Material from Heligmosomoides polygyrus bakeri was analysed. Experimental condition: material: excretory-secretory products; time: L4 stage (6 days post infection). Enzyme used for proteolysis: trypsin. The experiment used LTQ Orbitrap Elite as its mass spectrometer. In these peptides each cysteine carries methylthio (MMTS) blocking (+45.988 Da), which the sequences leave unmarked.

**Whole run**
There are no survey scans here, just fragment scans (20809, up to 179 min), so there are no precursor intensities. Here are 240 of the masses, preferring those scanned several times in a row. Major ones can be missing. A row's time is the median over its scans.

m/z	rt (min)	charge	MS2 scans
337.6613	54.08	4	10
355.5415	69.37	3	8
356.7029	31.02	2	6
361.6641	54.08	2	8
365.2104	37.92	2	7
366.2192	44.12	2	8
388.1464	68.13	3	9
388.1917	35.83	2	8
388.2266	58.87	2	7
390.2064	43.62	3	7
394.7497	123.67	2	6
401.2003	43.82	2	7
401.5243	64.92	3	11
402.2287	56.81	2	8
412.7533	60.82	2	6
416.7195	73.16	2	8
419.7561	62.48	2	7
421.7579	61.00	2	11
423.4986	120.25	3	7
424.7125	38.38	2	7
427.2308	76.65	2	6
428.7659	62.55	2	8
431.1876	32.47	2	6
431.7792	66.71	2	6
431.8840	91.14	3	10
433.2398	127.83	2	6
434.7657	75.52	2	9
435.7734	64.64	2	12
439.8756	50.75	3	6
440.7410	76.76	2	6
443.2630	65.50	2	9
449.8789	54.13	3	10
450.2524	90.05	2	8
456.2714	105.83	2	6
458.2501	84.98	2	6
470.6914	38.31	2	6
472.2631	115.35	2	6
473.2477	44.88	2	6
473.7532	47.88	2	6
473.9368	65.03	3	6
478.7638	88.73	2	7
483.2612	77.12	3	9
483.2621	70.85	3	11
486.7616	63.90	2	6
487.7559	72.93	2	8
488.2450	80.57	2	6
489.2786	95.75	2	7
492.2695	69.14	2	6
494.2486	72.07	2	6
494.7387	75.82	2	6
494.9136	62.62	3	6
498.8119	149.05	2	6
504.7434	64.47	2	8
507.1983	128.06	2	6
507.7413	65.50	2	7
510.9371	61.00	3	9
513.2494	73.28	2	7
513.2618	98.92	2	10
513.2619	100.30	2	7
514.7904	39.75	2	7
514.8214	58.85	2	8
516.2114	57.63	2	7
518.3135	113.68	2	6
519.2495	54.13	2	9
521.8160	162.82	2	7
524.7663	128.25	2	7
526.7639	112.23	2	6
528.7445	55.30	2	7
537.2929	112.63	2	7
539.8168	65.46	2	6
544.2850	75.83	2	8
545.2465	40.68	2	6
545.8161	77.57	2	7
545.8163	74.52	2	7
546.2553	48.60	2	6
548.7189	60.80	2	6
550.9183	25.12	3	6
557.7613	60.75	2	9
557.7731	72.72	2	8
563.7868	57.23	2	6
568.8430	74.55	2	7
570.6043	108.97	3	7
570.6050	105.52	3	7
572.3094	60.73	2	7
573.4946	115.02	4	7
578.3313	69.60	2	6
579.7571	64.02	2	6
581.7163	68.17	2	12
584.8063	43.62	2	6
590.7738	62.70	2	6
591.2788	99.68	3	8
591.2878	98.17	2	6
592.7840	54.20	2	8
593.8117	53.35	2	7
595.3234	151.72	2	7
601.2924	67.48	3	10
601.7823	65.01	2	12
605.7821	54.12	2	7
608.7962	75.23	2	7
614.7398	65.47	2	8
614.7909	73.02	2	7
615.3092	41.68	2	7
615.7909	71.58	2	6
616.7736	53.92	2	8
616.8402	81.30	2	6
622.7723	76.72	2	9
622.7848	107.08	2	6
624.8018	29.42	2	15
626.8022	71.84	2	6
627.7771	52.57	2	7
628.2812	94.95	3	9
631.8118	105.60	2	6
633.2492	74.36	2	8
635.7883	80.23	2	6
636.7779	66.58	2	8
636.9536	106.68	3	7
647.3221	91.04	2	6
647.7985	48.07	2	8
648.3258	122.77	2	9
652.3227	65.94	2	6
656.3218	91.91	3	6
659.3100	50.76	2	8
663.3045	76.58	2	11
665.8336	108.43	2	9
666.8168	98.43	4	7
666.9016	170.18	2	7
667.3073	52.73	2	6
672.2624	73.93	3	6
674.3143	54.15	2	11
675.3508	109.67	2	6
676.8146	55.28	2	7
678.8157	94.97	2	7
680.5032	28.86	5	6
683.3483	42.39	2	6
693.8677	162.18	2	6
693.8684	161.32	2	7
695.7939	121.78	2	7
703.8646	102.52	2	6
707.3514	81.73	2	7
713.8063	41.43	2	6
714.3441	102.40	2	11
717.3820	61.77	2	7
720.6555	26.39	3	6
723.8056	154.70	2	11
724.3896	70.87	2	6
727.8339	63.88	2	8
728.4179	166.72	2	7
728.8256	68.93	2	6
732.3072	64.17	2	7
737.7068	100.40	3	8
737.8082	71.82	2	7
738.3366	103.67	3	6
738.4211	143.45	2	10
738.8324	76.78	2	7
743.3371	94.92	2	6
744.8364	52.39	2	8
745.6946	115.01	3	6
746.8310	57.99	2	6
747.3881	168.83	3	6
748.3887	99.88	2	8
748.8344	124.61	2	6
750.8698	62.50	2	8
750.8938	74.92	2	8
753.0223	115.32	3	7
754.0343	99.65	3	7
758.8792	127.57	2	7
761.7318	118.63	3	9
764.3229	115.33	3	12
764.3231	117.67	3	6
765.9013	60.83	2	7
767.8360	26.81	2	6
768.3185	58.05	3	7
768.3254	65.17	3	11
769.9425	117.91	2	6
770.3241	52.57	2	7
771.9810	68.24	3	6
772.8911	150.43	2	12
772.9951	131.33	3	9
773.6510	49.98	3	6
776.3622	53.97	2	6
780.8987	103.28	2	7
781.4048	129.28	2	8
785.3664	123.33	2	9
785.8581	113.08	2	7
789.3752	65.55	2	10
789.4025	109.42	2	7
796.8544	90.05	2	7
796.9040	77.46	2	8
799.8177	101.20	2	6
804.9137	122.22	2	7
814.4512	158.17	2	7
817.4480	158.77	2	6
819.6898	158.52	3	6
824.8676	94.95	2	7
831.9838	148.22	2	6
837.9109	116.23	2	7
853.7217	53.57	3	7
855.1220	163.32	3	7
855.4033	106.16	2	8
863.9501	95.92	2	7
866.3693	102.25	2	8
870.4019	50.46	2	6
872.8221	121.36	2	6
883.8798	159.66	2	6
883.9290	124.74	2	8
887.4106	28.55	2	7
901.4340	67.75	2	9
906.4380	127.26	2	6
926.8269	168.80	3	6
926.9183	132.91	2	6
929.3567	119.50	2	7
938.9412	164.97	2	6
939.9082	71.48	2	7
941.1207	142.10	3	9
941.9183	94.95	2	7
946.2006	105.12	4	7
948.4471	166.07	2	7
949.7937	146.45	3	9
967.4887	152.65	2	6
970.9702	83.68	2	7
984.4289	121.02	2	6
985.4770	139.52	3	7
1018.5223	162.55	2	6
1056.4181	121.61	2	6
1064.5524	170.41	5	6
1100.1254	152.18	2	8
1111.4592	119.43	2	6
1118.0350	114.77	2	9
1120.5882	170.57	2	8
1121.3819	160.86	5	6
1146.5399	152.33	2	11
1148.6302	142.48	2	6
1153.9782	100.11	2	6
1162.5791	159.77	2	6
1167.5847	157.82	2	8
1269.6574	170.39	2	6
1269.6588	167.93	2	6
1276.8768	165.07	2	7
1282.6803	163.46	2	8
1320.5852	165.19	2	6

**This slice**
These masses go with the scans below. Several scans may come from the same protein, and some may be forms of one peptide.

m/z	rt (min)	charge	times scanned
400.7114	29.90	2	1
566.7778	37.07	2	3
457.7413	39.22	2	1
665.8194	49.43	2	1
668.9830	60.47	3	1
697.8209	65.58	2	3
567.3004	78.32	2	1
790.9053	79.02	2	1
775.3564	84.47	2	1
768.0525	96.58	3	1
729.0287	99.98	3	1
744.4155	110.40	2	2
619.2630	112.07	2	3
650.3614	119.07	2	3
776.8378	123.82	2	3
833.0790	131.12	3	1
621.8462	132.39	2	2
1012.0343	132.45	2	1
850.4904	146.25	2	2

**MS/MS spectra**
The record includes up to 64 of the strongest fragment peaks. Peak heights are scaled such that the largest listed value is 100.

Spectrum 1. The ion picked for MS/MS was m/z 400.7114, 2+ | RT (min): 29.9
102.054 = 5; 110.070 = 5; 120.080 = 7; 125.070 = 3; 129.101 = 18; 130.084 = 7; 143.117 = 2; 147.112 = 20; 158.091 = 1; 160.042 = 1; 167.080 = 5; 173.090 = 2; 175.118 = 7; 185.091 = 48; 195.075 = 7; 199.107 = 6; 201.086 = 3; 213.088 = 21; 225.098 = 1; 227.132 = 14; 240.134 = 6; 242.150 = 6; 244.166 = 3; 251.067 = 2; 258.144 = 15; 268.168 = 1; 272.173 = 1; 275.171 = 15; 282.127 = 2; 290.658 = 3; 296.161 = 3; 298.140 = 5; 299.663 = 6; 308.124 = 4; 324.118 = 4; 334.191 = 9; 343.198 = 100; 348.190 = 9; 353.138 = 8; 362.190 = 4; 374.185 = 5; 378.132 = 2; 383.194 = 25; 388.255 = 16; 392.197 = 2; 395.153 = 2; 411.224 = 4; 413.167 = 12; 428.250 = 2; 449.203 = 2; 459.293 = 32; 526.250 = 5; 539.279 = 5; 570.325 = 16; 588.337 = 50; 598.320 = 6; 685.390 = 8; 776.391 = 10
Peak annotations:
m/z 147.112: y1
m/z 275.171: y2
m/z 388.255: y3
m/z 459.293: y4
m/z 588.337: y5
m/z 685.390: y6
m/z 343.198: y6²⁺
m/z 213.088: b2
m/z 413.167: b4
m/z 526.250: b5
m/z 129.101: y1-H2O
m/z 130.084: y1-NH3
m/z 258.144: y2-NH3
m/z 570.325: y5-H2O
m/z 334.191: y6-H2O²⁺
m/z 195.075: b2-H2O
m/z 324.118: b3-H2O
m/z 395.153: b4-H2O
m/z 185.091: a2
m/z 392.197: prec-NH3²⁺
m/z 173.090: EA-CO internal
m/z 201.086: EA internal
m/z 242.150: LQ internal
m/z 298.140: PEA internal
m/z 411.224: PEAL internal
m/z 539.279: PEALQ internal
m/z 102.054: immonium E
ID: DPEALQK
Assignment confidence: almost certain
Also possible: -

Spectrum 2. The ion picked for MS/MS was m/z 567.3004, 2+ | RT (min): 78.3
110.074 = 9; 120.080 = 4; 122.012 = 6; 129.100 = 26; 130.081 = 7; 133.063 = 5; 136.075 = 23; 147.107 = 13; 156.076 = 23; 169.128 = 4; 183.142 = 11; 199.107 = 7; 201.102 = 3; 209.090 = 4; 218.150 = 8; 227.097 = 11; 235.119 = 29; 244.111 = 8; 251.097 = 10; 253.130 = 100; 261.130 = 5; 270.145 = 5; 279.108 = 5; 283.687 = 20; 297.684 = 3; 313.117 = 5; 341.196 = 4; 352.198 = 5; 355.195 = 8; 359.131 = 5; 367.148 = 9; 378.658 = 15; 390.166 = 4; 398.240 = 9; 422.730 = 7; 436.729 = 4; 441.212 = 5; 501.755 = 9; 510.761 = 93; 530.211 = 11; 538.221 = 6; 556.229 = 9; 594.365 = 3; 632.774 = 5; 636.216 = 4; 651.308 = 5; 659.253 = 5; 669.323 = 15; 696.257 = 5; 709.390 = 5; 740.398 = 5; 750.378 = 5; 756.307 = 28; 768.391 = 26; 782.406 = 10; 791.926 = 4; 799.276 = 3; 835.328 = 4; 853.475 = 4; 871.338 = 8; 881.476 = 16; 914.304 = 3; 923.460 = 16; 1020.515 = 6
Peak annotations:
m/z 156.076: y1
m/z 253.130: y2
m/z 352.198: y3
m/z 923.460: y9
m/z 1020.515: y10
m/z 510.761: y10²⁺
m/z 669.323: b7
m/z 782.406: b8
m/z 881.476: b9
m/z 235.119: y2-H2O
m/z 501.755: y10-H2O²⁺
m/z 651.308: b7-H2O
m/z 853.475: a9
m/z 441.212: PGGTQ internal
m/z 110.074: immonium H
ID: LPGGTQDLVPH
Assignment confidence: almost certain
Also possible: -

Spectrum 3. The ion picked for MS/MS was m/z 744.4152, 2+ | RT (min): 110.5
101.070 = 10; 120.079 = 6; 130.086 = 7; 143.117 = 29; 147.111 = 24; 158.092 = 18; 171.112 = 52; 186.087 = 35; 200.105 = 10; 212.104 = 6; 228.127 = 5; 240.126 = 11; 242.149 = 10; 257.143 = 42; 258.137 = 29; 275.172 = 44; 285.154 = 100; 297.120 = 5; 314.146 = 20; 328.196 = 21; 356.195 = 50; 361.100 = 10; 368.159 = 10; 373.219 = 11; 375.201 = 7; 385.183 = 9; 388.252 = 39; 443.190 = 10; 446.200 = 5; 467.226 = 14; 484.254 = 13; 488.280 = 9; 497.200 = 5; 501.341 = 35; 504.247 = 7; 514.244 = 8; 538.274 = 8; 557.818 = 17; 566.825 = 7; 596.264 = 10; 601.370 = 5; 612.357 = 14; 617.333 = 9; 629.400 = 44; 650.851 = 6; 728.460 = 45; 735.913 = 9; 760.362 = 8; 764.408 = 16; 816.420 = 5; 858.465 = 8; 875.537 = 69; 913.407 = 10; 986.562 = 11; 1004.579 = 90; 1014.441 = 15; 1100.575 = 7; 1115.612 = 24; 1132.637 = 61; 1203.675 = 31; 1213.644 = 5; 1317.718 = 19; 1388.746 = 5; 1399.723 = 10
Peak annotations:
m/z 147.111: y1
m/z 275.172: y2
m/z 388.252: y3
m/z 501.341: y4
m/z 629.400: y5
m/z 728.460: y6
m/z 875.537: y7
m/z 1004.579: y8
m/z 1132.637: y9
m/z 566.825: y9²⁺
m/z 1203.675: y10
m/z 1317.718: y11
m/z 1388.746: y12
m/z 171.112: b2
m/z 285.154: b3
m/z 356.195: b4
m/z 484.254: b5
m/z 760.362: b7
m/z 1100.575: b10
m/z 1213.644: b11
m/z 130.086: y1-NH3
m/z 986.562: y8-H2O
m/z 1115.612: y9-NH3
m/z 557.818: y9-H2O²⁺
m/z 650.851: y11-NH3²⁺
m/z 467.226: b5-NH3
m/z 596.264: b6-NH3
m/z 143.117: a2
m/z 328.196: a4
m/z 735.913: prec-NH3²⁺
m/z 158.092: AN-CO internal
m/z 186.087: AN internal
m/z 200.105: AQ internal
m/z 242.149: QL internal
m/z 314.146: NAQ internal
m/z 375.201: FVQ internal
m/z 385.183: ANAQ internal
m/z 443.190: NAQE internal
m/z 504.247: QEFV internal
m/z 101.070: immonium Q
m/z 120.079: immonium F
ID: VANAQEFVQLIQK
Assignment confidence: almost certain
Also possible: -

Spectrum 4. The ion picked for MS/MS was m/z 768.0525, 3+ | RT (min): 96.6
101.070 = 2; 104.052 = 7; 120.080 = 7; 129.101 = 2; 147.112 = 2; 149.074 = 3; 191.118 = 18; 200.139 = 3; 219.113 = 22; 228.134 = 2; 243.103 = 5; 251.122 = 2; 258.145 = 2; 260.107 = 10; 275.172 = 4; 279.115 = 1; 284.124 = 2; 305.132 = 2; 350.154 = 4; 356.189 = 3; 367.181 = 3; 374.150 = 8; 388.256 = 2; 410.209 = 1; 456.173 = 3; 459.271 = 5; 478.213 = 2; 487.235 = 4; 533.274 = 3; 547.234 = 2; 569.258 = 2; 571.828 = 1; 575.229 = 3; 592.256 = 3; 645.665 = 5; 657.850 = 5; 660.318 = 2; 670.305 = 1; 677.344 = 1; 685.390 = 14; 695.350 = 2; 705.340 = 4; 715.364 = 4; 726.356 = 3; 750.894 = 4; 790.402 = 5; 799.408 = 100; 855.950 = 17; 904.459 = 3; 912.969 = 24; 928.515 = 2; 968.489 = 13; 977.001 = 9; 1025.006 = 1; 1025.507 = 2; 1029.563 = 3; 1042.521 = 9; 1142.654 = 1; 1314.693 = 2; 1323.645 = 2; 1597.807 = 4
Against scan 1, the neutral mass is about 1501.73 Da heavier. Shared peaks include scan 1's y1, y2, y3 and y6.
Peak annotations:
m/z 147.112: y1
m/z 275.172: y2
m/z 388.256: y3
m/z 685.390: y6
m/z 928.515: y8
m/z 1029.563: y9
m/z 1142.654: y10
m/z 571.828: y10²⁺
m/z 1314.693: y12
m/z 657.850: y12²⁺
m/z 715.364: y13²⁺
m/z 1597.807: y15
m/z 799.408: y15²⁺
m/z 855.950: y16²⁺
m/z 912.969: y17²⁺
m/z 977.001: y18²⁺
m/z 1042.521: y19²⁺
m/z 695.350: y19³⁺
m/z 219.113: b2
m/z 350.154: b3
m/z 478.213: b4
m/z 592.256: b5
m/z 705.340: b6
m/z 129.101: y1-H2O
m/z 258.145: y2-NH3
m/z 790.402: y15-H2O²⁺
m/z 904.459: y17-NH3²⁺
m/z 968.489: y18-NH3²⁺
m/z 575.229: b5-NH3
m/z 191.118: a2
m/z 677.344: a6
m/z 200.139: NL-CO internal
m/z 228.134: NL internal
m/z 251.122: FM-CO internal
m/z 260.107: MQ internal
m/z 279.115: FM internal
m/z 284.124: PAD internal
m/z 374.150: MQN internal
m/z 456.173: PADGD internal
m/z 487.235: MQNL internal
m/z 569.258: PADGDL internal
m/z 101.070: immonium Q
m/z 104.052: immonium M
m/z 120.080: immonium F
ID: AFMQNLPADGDLTKDPEALQK
Assignment confidence: almost certain
Also possible: -

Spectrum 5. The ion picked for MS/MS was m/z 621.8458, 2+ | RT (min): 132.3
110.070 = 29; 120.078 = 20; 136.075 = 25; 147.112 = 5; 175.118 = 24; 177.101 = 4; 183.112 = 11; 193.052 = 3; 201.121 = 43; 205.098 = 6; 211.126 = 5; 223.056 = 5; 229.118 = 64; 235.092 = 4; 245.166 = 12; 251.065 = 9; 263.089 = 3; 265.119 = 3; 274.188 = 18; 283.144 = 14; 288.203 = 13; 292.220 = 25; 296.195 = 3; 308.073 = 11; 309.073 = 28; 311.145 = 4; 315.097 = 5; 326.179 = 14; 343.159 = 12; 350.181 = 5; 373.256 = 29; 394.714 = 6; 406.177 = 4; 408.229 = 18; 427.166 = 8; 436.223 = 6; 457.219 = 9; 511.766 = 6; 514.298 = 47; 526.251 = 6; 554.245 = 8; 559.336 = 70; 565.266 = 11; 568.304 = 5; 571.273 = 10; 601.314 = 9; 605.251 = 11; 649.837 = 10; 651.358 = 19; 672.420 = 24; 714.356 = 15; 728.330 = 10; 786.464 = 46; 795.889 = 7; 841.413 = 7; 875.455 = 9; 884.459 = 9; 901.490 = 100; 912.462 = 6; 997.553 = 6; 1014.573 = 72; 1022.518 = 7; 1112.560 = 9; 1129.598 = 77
Peak annotations:
m/z 175.118: y1
m/z 274.188: y2
m/z 373.256: y3
m/z 559.336: y4
m/z 672.420: y5
m/z 786.464: y6
m/z 901.490: y7
m/z 1014.573: y8
m/z 1129.598: y9
m/z 229.118: b2
m/z 571.273: b5
m/z 884.459: y7-NH3
m/z 997.553: y8-NH3
m/z 554.245: b5-NH3
m/z 201.121: a2
m/z 343.159: IDN internal
ID: IDIDNLWVVR
Assignment confidence: almost certain
Also possible: -

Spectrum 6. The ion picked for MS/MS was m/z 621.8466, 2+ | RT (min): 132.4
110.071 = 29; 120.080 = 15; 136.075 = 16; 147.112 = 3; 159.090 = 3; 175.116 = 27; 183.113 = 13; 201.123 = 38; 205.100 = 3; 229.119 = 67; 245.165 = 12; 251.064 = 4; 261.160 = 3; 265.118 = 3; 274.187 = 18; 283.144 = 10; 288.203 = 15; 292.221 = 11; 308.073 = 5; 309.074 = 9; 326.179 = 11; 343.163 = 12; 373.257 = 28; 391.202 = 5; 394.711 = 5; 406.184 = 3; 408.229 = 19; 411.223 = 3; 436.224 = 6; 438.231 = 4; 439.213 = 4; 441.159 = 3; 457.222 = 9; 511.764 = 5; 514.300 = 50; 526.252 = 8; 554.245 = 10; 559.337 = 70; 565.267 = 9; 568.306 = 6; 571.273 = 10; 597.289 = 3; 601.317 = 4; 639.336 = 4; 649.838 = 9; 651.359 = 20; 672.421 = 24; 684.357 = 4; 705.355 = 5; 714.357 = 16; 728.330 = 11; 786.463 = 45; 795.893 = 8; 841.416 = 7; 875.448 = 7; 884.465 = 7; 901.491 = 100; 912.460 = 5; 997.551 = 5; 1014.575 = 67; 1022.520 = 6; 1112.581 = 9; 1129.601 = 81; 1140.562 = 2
The same precursor as scan 5 and at about the same time. The peaks in common include scan 5's y2, y3, y4, y5, y6, y7, y8 and y9.
Peak annotations:
m/z 274.187: y2
m/z 373.257: y3
m/z 559.337: y4
m/z 672.421: y5
m/z 786.463: y6
m/z 901.491: y7
m/z 1014.575: y8
m/z 1129.601: y9
m/z 229.119: b2
m/z 571.273: b5
m/z 684.357: b6
m/z 884.465: y7-NH3
m/z 997.551: y8-NH3
m/z 1112.581: y9-NH3
m/z 554.245: b5-NH3
m/z 201.123: a2
m/z 343.163: IDN internal
m/z 159.090: immonium W
ID: IDIDNLWVVR
Assignment confidence: almost certain
Also possible: -

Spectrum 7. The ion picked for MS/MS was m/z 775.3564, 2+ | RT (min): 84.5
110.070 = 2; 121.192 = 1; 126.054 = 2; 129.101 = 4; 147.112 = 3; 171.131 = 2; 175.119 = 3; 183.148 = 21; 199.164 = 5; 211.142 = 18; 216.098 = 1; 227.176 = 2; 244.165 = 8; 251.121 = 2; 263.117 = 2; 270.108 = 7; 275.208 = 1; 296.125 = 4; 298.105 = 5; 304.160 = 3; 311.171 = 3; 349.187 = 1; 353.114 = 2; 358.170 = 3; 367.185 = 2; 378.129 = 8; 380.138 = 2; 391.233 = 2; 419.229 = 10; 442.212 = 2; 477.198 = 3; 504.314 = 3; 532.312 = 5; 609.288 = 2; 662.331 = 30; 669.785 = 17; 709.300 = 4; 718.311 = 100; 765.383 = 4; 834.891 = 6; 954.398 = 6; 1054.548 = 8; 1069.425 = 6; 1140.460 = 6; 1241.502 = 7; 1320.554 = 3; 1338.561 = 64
Peak annotations:
m/z 175.119: y1
m/z 304.160: y2
m/z 954.398: y7
m/z 1069.425: y8
m/z 1140.460: y9
m/z 1241.502: y10
m/z 1338.561: y11
m/z 669.785: y11²⁺
m/z 718.311: y12²⁺
m/z 211.142: b2
m/z 1320.554: y11-H2O
m/z 709.300: y12-H2O²⁺
m/z 391.233: b4-H2O
m/z 183.148: a2
ID: LPPTADFNEMEER picked at isotope +1
Assignment confidence: almost certain
Also possible: -

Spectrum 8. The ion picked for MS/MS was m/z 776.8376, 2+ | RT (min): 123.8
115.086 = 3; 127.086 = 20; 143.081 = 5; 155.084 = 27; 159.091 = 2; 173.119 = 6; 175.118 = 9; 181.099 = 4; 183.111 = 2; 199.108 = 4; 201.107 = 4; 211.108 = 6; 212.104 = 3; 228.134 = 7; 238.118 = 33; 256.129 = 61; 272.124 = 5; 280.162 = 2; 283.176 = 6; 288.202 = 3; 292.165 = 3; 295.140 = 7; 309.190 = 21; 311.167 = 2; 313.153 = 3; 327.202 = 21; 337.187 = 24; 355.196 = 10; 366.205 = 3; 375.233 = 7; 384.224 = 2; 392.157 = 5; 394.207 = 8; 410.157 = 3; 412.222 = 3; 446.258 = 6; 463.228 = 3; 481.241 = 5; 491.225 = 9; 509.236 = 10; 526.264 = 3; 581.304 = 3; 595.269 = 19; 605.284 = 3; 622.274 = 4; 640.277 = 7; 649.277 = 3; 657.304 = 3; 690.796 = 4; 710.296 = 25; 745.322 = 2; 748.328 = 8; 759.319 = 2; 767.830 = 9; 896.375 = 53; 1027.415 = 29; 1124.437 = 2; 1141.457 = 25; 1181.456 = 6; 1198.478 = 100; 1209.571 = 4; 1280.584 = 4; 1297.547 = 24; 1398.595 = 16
Peak annotations:
m/z 175.118: y1
m/z 288.202: y2
m/z 375.233: y3
m/z 595.269: y5
m/z 710.296: y6
m/z 896.375: y7
m/z 1027.415: y8
m/z 1141.457: y9
m/z 1198.478: y10
m/z 1297.547: y11
m/z 649.277: y11²⁺
m/z 1398.595: y12
m/z 748.328: y13²⁺
m/z 256.129: b3
m/z 355.196: b4
m/z 412.222: b5
m/z 526.264: b6
m/z 657.304: b7
m/z 1124.437: y9-NH3
m/z 1181.456: y10-NH3
m/z 690.796: y12-H2O²⁺
m/z 238.118: b3-H2O
m/z 337.187: b4-H2O
m/z 394.207: b5-H2O
m/z 509.236: b6-NH3
m/z 640.277: b7-NH3
m/z 127.086: a2
m/z 228.134: a3
m/z 327.202: a4
m/z 384.224: a5
m/z 767.830: prec-H2O²⁺
m/z 181.099: PT-H2O internal
m/z 199.108: PT internal
m/z 159.091: immonium W
ID: GPTVGNMWDCASLR
Assignment confidence: almost certain
Also possible: -

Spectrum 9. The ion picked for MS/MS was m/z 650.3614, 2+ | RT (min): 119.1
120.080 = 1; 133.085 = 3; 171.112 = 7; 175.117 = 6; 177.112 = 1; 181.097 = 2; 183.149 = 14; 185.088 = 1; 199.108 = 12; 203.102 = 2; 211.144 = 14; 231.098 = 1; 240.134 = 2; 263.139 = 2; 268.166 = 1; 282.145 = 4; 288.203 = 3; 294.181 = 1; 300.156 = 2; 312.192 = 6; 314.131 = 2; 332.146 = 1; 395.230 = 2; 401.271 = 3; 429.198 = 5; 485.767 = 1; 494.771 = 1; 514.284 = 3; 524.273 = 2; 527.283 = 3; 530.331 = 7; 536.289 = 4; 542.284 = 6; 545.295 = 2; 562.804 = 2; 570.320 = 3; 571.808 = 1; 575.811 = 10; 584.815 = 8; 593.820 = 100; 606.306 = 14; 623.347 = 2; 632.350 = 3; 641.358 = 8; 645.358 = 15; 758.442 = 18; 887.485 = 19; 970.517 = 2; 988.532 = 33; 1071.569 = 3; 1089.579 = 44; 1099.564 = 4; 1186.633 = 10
Peak annotations:
m/z 175.117: y1
m/z 288.203: y2
m/z 530.331: y4
m/z 645.358: y5
m/z 758.442: y6
m/z 887.485: y7
m/z 988.532: y8
m/z 494.771: y8²⁺
m/z 1089.579: y9
m/z 545.295: y9²⁺
m/z 1186.633: y10
m/z 593.820: y10²⁺
m/z 211.144: b2
m/z 312.192: b3
m/z 542.284: b5
m/z 970.517: y8-H2O
m/z 485.767: y8-H2O²⁺
m/z 1071.569: y9-H2O
m/z 536.289: y9-H2O²⁺
m/z 584.815: y10-H2O²⁺
m/z 294.181: b3-H2O
m/z 395.230: b4-H2O
m/z 524.273: b5-H2O
m/z 183.149: a2
m/z 514.284: a5
m/z 641.358: prec-H2O²⁺
m/z 171.112: PT-CO internal
m/z 181.097: PT-H2O internal
m/z 199.108: PT internal
m/z 203.102: TT internal
m/z 231.098: TE internal
m/z 282.145: PTT-H2O internal
m/z 300.156: PTT internal
m/z 332.146: TTE internal
m/z 429.198: PTTE internal
ID: LPTTEIDELLR
Assignment confidence: almost certain
Also possible: -

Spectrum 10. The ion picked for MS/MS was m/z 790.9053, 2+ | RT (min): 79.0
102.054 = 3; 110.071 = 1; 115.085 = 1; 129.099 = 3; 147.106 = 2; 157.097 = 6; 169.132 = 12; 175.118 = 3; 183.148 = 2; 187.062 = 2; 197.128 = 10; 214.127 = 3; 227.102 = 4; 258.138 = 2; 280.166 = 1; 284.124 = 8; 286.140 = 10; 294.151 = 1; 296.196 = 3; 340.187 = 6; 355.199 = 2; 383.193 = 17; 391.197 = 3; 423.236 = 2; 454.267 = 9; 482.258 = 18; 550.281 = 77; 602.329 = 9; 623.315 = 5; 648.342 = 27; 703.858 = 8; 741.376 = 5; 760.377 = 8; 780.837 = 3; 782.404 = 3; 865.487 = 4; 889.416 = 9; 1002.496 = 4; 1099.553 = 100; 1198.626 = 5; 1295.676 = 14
Peak annotations:
m/z 175.118: y1
m/z 423.236: y3
m/z 623.315: y5
m/z 760.377: y6
m/z 889.416: y7
m/z 1002.496: y8
m/z 1099.553: y9
m/z 550.281: y9²⁺
m/z 1198.626: y10
m/z 1295.676: y11
m/z 648.342: y11²⁺
m/z 741.376: y13²⁺
m/z 157.097: b2
m/z 286.140: b3
m/z 383.193: b4
m/z 482.258: b5
m/z 703.858: b13²⁺
m/z 355.199: a4
m/z 454.267: a5
m/z 782.404: prec-NH3²⁺
m/z 169.132: PV-CO internal
m/z 197.128: PV internal
m/z 227.102: EP internal
m/z 284.124: GEP internal
m/z 340.187: PIE internal
m/z 102.054: immonium E
m/z 110.071: immonium H
ID: VGEPVPIEHAEFTR
Assignment confidence: almost certain
Also possible: -

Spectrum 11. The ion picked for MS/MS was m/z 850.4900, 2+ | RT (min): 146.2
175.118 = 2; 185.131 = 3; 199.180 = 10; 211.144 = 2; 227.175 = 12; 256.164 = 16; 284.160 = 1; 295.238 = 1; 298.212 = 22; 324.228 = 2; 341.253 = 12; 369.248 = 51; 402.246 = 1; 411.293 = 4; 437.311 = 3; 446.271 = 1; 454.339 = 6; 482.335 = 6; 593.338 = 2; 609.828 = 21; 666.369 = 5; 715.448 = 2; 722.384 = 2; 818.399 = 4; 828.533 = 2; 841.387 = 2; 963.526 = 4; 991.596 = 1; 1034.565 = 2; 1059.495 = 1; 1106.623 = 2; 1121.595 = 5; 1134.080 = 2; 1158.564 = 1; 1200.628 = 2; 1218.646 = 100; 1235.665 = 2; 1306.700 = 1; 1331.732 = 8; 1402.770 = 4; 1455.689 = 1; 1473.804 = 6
Peak annotations:
m/z 175.118: y1
m/z 446.271: y4
m/z 593.338: y5
m/z 722.384: y6
m/z 963.526: y8
m/z 1034.565: y9
m/z 1121.595: y10
m/z 1218.646: y11
m/z 609.828: y11²⁺
m/z 1331.732: y12
m/z 666.369: y12²⁺
m/z 1402.770: y13
m/z 1473.804: y14
m/z 227.175: b2
m/z 298.212: b3
m/z 369.248: b4
m/z 482.335: b5
m/z 1200.628: y11-H2O
m/z 199.180: a2
m/z 341.253: a4
m/z 454.339: a5
m/z 211.144: LP internal
m/z 256.164: IAA internal
ID: LIAALPSALQEFSAIR
Assignment confidence: almost certain
Also possible: -

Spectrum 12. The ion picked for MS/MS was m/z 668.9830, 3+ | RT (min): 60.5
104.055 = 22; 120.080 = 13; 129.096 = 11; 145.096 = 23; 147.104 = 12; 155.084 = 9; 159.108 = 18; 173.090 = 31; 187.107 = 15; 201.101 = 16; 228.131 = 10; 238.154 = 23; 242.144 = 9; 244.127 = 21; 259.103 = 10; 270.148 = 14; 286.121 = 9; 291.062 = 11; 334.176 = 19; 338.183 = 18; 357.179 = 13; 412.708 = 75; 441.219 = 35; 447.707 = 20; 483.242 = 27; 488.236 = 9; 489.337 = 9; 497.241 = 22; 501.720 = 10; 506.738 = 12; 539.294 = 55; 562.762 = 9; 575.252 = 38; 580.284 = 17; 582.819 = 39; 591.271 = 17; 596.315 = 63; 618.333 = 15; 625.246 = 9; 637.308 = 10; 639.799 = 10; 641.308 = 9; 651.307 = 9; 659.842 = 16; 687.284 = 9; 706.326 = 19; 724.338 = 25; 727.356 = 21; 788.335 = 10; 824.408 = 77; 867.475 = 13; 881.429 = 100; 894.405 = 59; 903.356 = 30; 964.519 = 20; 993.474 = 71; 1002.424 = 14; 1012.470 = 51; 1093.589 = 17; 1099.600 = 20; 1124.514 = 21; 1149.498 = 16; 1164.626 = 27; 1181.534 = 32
Peak annotations:
m/z 539.294: y5
m/z 270.148: y5²⁺
m/z 596.315: y6
m/z 727.356: y7
m/z 824.408: y8
m/z 412.708: y8²⁺
m/z 881.429: y9
m/z 441.219: y9²⁺
m/z 1012.470: y10
m/z 506.738: y10²⁺
m/z 641.308: y13²⁺
m/z 580.284: b6
m/z 637.308: b7
m/z 724.338: b8
m/z 894.405: b10
m/z 447.707: b10²⁺
m/z 993.474: b11
m/z 497.241: b11²⁺
m/z 1124.514: b12
m/z 562.762: b12²⁺
m/z 1181.534: b13
m/z 591.271: b13²⁺
m/z 639.799: b14²⁺
m/z 706.326: b8-H2O
m/z 488.236: b11-H2O²⁺
m/z 244.127: VGS internal
m/z 286.121: MGP internal
m/z 357.179: VGSP(ox) internal
m/z 104.055: immonium M
ID: SAQHGVGSP(ox)GVMGPMGPP(ox)GPR
Assignment confidence: more likely than not
Also possible: SAQHGVGSP(ox)GVMGPMGP(ox)PGPR, less likely; SAQHGVGSP(ox)GVMGPMGPPGP(ox)R, less likely
Positional isomers that this scan does not fully resolve.

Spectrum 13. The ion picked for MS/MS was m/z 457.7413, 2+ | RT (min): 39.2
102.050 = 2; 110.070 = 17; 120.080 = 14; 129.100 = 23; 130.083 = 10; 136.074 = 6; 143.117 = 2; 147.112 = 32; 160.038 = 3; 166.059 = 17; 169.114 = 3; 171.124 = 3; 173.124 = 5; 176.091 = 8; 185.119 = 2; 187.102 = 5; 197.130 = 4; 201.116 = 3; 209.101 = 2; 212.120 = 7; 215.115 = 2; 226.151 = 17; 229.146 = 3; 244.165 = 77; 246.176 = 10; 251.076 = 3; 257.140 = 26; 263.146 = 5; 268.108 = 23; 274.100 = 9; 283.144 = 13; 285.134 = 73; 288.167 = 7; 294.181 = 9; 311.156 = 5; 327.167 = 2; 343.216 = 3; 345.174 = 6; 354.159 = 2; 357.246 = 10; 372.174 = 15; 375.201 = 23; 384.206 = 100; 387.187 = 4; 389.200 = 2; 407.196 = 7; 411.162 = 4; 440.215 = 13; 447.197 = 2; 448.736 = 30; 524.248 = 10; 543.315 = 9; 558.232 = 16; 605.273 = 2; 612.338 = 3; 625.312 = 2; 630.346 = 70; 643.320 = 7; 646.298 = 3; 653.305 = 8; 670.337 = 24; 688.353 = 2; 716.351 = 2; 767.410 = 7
Peak annotations:
m/z 147.112: y1
m/z 244.165: y2
m/z 357.246: y3
m/z 543.315: y5
m/z 630.346: y6
m/z 767.410: y7
m/z 384.206: y7²⁺
m/z 285.134: b2
m/z 558.232: b5
m/z 612.338: y6-H2O
m/z 375.201: y7-H2O²⁺
m/z 354.159: b3-H2O
m/z 653.305: b6-H2O
m/z 257.140: a2
m/z 448.736: prec-H2O²⁺
m/z 387.187: SGEL internal
m/z 411.162: HSGE internal
m/z 110.070: immonium H
m/z 120.080: immonium F
ID: FHSGELPK
Assignment confidence: almost certain
Also possible: -

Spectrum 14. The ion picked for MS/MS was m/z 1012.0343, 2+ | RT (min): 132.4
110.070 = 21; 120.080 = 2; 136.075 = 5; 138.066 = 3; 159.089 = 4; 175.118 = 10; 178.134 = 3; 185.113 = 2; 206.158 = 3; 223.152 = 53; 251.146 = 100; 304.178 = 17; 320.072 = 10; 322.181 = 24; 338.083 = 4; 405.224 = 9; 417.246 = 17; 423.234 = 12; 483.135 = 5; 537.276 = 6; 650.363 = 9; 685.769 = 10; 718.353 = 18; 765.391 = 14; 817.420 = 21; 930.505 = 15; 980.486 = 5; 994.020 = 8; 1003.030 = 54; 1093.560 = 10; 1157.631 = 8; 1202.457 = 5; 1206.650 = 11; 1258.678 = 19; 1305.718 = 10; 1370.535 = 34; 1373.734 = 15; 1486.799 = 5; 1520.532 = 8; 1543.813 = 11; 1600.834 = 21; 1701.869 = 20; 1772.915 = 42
Peak annotations:
m/z 175.118: y1
m/z 417.246: y3
m/z 718.353: y5
m/z 817.420: y6
m/z 930.505: y7
m/z 1157.631: y9
m/z 1258.678: y10
m/z 1486.799: y12
m/z 1543.813: y13
m/z 1600.834: y14
m/z 1701.869: y15
m/z 1772.915: y16
m/z 423.234: b4
m/z 537.276: b6
m/z 650.363: b7
m/z 765.391: b8
m/z 980.486: b10
m/z 1093.560: b11
m/z 1206.650: b12
m/z 1305.718: b13
m/z 304.178: b3-H2O
m/z 405.224: b4-H2O
m/z 223.152: a2
m/z 1003.030: prec-H2O²⁺
m/z 110.070: immonium H
ID: HLATGGLDTNIIVWDLER
Assignment confidence: almost certain
Also possible: -

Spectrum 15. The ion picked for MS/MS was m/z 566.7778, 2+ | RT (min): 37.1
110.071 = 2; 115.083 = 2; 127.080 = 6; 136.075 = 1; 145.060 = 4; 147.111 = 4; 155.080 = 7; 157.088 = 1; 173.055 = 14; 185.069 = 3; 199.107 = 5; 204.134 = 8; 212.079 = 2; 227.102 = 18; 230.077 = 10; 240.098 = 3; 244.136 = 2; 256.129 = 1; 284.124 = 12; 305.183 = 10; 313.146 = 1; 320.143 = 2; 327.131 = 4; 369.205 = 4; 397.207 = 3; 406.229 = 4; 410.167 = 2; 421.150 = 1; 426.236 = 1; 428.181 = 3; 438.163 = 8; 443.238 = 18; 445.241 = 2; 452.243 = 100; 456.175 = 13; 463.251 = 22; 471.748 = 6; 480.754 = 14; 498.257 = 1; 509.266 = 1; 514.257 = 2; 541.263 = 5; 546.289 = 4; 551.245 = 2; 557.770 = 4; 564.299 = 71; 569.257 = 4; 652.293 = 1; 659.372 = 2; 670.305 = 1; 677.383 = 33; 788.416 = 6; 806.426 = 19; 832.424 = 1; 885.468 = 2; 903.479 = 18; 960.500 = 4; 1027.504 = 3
Peak annotations:
m/z 147.111: y1
m/z 204.134: y2
m/z 305.183: y3
m/z 406.229: y4
m/z 463.251: y5
m/z 564.299: y6
m/z 677.383: y7
m/z 806.426: y8
m/z 903.479: y9
m/z 452.243: y9²⁺
m/z 960.500: y10
m/z 480.754: y10²⁺
m/z 509.266: y11²⁺
m/z 173.055: b2
m/z 230.077: b3
m/z 327.131: b4
m/z 456.175: b5
m/z 569.257: b6
m/z 670.305: b7
m/z 445.241: y5-H2O
m/z 546.289: y6-H2O
m/z 659.372: y7-H2O
m/z 788.416: y8-H2O
m/z 885.468: y9-H2O
m/z 443.238: y9-H2O²⁺
m/z 471.748: y10-H2O²⁺
m/z 438.163: b5-H2O
m/z 551.245: b6-H2O
m/z 652.293: b7-H2O
m/z 145.060: a2
m/z 428.181: a5
m/z 541.263: a6
m/z 557.770: prec-H2O²⁺
m/z 155.080: GP internal
m/z 199.107: PE-CO internal
m/z 227.102: PE internal
m/z 284.124: GPE internal
m/z 397.207: GPEI internal
m/z 498.257: PEITG internal
ID: DGGPEITGTTGK
Assignment confidence: almost certain
Also possible: -

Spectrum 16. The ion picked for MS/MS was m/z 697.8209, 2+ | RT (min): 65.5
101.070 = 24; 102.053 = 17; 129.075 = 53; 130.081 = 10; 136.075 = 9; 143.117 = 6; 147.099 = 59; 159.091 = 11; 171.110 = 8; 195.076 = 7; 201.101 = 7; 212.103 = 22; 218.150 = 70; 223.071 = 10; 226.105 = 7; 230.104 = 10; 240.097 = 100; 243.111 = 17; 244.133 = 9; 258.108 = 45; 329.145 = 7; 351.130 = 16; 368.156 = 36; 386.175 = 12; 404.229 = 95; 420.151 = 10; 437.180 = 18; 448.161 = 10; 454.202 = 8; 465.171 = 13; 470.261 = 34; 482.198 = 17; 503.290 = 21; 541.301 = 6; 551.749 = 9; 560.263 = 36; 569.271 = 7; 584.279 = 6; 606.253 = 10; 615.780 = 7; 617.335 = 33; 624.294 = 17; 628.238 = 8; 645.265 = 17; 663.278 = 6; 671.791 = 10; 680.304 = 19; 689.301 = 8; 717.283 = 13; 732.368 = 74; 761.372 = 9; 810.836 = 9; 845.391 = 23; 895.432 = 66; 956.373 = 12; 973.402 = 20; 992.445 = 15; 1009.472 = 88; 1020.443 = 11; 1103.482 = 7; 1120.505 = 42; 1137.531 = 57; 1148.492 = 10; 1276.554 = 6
Peak annotations:
m/z 218.150: y2
m/z 404.229: y3
m/z 503.290: y4
m/z 617.335: y5
m/z 732.368: y6
m/z 895.432: y7
m/z 1009.472: y8
m/z 1137.531: y9
m/z 569.271: y9²⁺
m/z 258.108: b2
m/z 663.278: b5
m/z 992.445: y8-NH3
m/z 1120.505: y9-NH3
m/z 560.263: y9-H2O²⁺
m/z 624.294: y10-H2O²⁺
m/z 240.097: b2-H2O
m/z 368.156: b3-H2O
m/z 482.198: b4-H2O
m/z 645.265: b5-H2O
m/z 973.402: b8-H2O
m/z 102.053: a1
m/z 689.301: prec-NH3²⁺
m/z 243.111: QN internal
m/z 329.145: DNV internal
m/z 101.070: immonium Q
m/z 136.075: immonium Y
m/z 159.091: immonium W
ID: EQQNYDNVWAK
Assignment confidence: almost certain
Also possible: -

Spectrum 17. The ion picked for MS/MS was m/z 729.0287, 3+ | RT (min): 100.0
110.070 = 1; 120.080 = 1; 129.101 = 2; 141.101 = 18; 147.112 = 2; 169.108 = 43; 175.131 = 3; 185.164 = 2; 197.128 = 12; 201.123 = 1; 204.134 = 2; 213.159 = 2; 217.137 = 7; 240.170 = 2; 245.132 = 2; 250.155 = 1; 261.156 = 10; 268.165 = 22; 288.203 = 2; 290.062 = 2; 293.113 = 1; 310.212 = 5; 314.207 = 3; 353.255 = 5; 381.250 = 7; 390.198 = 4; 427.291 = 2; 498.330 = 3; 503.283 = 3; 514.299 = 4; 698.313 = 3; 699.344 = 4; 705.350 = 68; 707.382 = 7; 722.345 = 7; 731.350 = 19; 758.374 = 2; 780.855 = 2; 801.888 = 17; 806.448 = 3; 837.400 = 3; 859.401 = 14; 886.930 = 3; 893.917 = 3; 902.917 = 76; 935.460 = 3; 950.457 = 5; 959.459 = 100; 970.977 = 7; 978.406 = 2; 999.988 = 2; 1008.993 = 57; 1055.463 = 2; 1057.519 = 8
Peak annotations: -
ID: unidentified

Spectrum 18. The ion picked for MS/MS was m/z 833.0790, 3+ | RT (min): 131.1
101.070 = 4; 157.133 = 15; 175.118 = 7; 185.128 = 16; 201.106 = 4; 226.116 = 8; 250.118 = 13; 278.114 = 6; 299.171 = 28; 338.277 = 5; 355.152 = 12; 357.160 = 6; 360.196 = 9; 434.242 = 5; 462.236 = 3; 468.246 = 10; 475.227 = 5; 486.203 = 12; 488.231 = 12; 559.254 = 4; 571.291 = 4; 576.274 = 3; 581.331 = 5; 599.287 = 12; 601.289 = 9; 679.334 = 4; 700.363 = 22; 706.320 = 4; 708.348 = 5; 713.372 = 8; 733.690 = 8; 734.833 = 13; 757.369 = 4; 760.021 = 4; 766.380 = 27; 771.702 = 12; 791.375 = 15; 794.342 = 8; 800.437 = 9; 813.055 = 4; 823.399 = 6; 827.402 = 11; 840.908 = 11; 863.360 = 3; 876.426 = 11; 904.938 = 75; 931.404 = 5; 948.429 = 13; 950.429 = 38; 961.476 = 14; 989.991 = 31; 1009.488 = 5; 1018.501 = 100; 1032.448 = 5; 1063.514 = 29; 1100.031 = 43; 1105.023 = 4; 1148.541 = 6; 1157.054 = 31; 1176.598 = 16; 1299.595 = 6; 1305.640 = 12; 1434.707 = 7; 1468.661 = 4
Peak annotations:
m/z 175.118: y1
m/z 360.196: y3
m/z 475.227: y4
m/z 794.342: y7
m/z 931.404: y8
m/z 1032.448: y9
m/z 706.320: y12²⁺
m/z 1468.661: y13
m/z 734.833: y13²⁺
m/z 791.375: y14²⁺
m/z 840.908: y15²⁺
m/z 876.426: y16²⁺
m/z 904.938: y17²⁺
m/z 961.476: y18²⁺
m/z 989.991: y19²⁺
m/z 1018.501: y20²⁺
m/z 1100.031: y21²⁺
m/z 733.690: y21³⁺
m/z 1157.054: y22²⁺
m/z 771.702: y22³⁺
m/z 185.128: b2
m/z 299.171: b3
m/z 462.236: b4
m/z 576.274: b6
m/z 1009.488: y20-H2O²⁺
m/z 1148.541: y22-NH3²⁺
m/z 559.254: b6-NH3
m/z 157.133: a2
m/z 434.242: a4
m/z 827.402: prec-NH3³⁺
m/z 250.118: NY-CO internal
m/z 278.114: NY internal
m/z 101.070: immonium Q
ID: ALNYGGIGAVIGHEITHGFDDQGR
Assignment confidence: almost certain
Also possible: -

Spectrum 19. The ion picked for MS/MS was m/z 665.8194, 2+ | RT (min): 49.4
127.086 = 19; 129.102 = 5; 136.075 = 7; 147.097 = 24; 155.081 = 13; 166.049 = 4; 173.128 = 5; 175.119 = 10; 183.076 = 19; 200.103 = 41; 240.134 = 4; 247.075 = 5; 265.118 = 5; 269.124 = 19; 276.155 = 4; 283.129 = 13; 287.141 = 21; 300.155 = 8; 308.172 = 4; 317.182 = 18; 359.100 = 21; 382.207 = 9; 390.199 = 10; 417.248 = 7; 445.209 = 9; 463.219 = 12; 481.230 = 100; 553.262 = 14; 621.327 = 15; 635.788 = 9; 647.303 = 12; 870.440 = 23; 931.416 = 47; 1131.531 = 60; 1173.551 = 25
Peak annotations:
m/z 276.155: y2
m/z 390.199: y3
m/z 553.262: y4
m/z 931.416: y7
m/z 1131.531: y9
m/z 200.103: b2
m/z 129.102: y1-H2O
m/z 183.076: b2-NH3
m/z 269.124: b3-H2O
m/z 382.207: b4-H2O
m/z 265.118: TY internal
m/z 136.075: immonium Y
ID: AQSIYNTYNEK
Assignment confidence: almost certain
Also possible: -

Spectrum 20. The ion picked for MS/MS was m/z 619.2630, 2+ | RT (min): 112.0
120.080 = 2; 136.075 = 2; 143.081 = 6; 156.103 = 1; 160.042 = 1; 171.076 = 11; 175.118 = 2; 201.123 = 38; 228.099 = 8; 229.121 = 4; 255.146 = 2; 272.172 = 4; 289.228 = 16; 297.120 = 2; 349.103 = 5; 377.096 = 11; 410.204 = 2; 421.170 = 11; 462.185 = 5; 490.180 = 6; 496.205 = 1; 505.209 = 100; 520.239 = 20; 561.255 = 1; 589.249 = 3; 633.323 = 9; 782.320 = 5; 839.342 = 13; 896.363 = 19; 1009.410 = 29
Peak annotations: -
ID: no peptide assigned

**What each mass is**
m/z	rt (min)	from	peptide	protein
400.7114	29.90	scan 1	DPEALQK	TipAS domain-containing protein (A0A3P7U868)
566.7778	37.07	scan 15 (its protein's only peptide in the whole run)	DGGPEITGTTGK	Plasmid stabilization protein (A0A183FVD7) (rests on one peptide)
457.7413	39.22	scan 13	FHSGELPK	TipAS domain-containing protein (A0A3P7U868)
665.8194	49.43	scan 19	AQSIYNTYNEK	TipAS domain-containing protein (A0A3P7U868)
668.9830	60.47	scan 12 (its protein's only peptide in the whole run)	SAQHGVGSP(ox)GVMGPMGPP(ox)GPR (site uncertain)	Col_cuticle_N domain-containing protein (A0A183FIC6) (rests on one peptide)
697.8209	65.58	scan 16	EQQNYDNVWAK	Thyroglobulin type-1 domain-containing protein (A0A183GH04)
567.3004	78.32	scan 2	LPGGTQDLVPH	Thyroglobulin type-1 domain-containing protein (A0A183GH04)
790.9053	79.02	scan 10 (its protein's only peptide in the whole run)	VGEPVPIEHAEFTR	Ig-like domain-containing protein (A0A3P7XWN7) (rests on one peptide)
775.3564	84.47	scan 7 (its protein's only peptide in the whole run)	LPPTADFNEMEER picked at isotope +1	M20_dimer domain-containing protein (A0A183FRN9) (rests on one peptide)
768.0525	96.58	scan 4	AFMQNLPADGDLTKDPEALQK	TipAS domain-containing protein (A0A3P7U868)
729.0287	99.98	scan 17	not assigned	-
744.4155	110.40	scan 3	VANAQEFVQLIQK	TipAS domain-containing protein (A0A3P7U868)
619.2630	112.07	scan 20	not assigned	-
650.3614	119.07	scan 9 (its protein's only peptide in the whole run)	LPTTEIDELLR	Peptidase A1 domain-containing protein (A0A183GUB0) (rests on one peptide)
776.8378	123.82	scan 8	GPTVGNMWDCASLR	DB domain-containing protein (A0A183FSN8)
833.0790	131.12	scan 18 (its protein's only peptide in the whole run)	ALNYGGIGAVIGHEITHGFDDQGR	Neprilysin (A0A183G4V6) (rests on one peptide)
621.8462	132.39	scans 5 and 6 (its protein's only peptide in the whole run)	IDIDNLWVVR	Histidine acid phosphatase family protein (A0A183FNB4) (rests on one peptide)
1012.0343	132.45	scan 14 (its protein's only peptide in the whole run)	HLATGGLDTNIIVWDLER	Actin-interacting protein 1 (A0A183FXD5) (rests on one peptide)
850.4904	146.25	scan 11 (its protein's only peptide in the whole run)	LIAALPSALQEFSAIR	DUF148 domain-containing protein (A0A183GXB0) (rests on one peptide)

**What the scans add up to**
- Scans 1, 3, 4, 13 and 19: 5 peptides of TipAS domain-containing protein (HPBE_LOCUS325, A0A3P7U868). These scans cover residues 34-54, 63-73 and 152-172 of its 188 residues.
- Scans 2 and 16: 2 peptides of Thyroglobulin type-1 domain-containing protein (HPBE_LOCUS21807, A0A183GH04). These scans cover residues 28-49 of its 88 residues.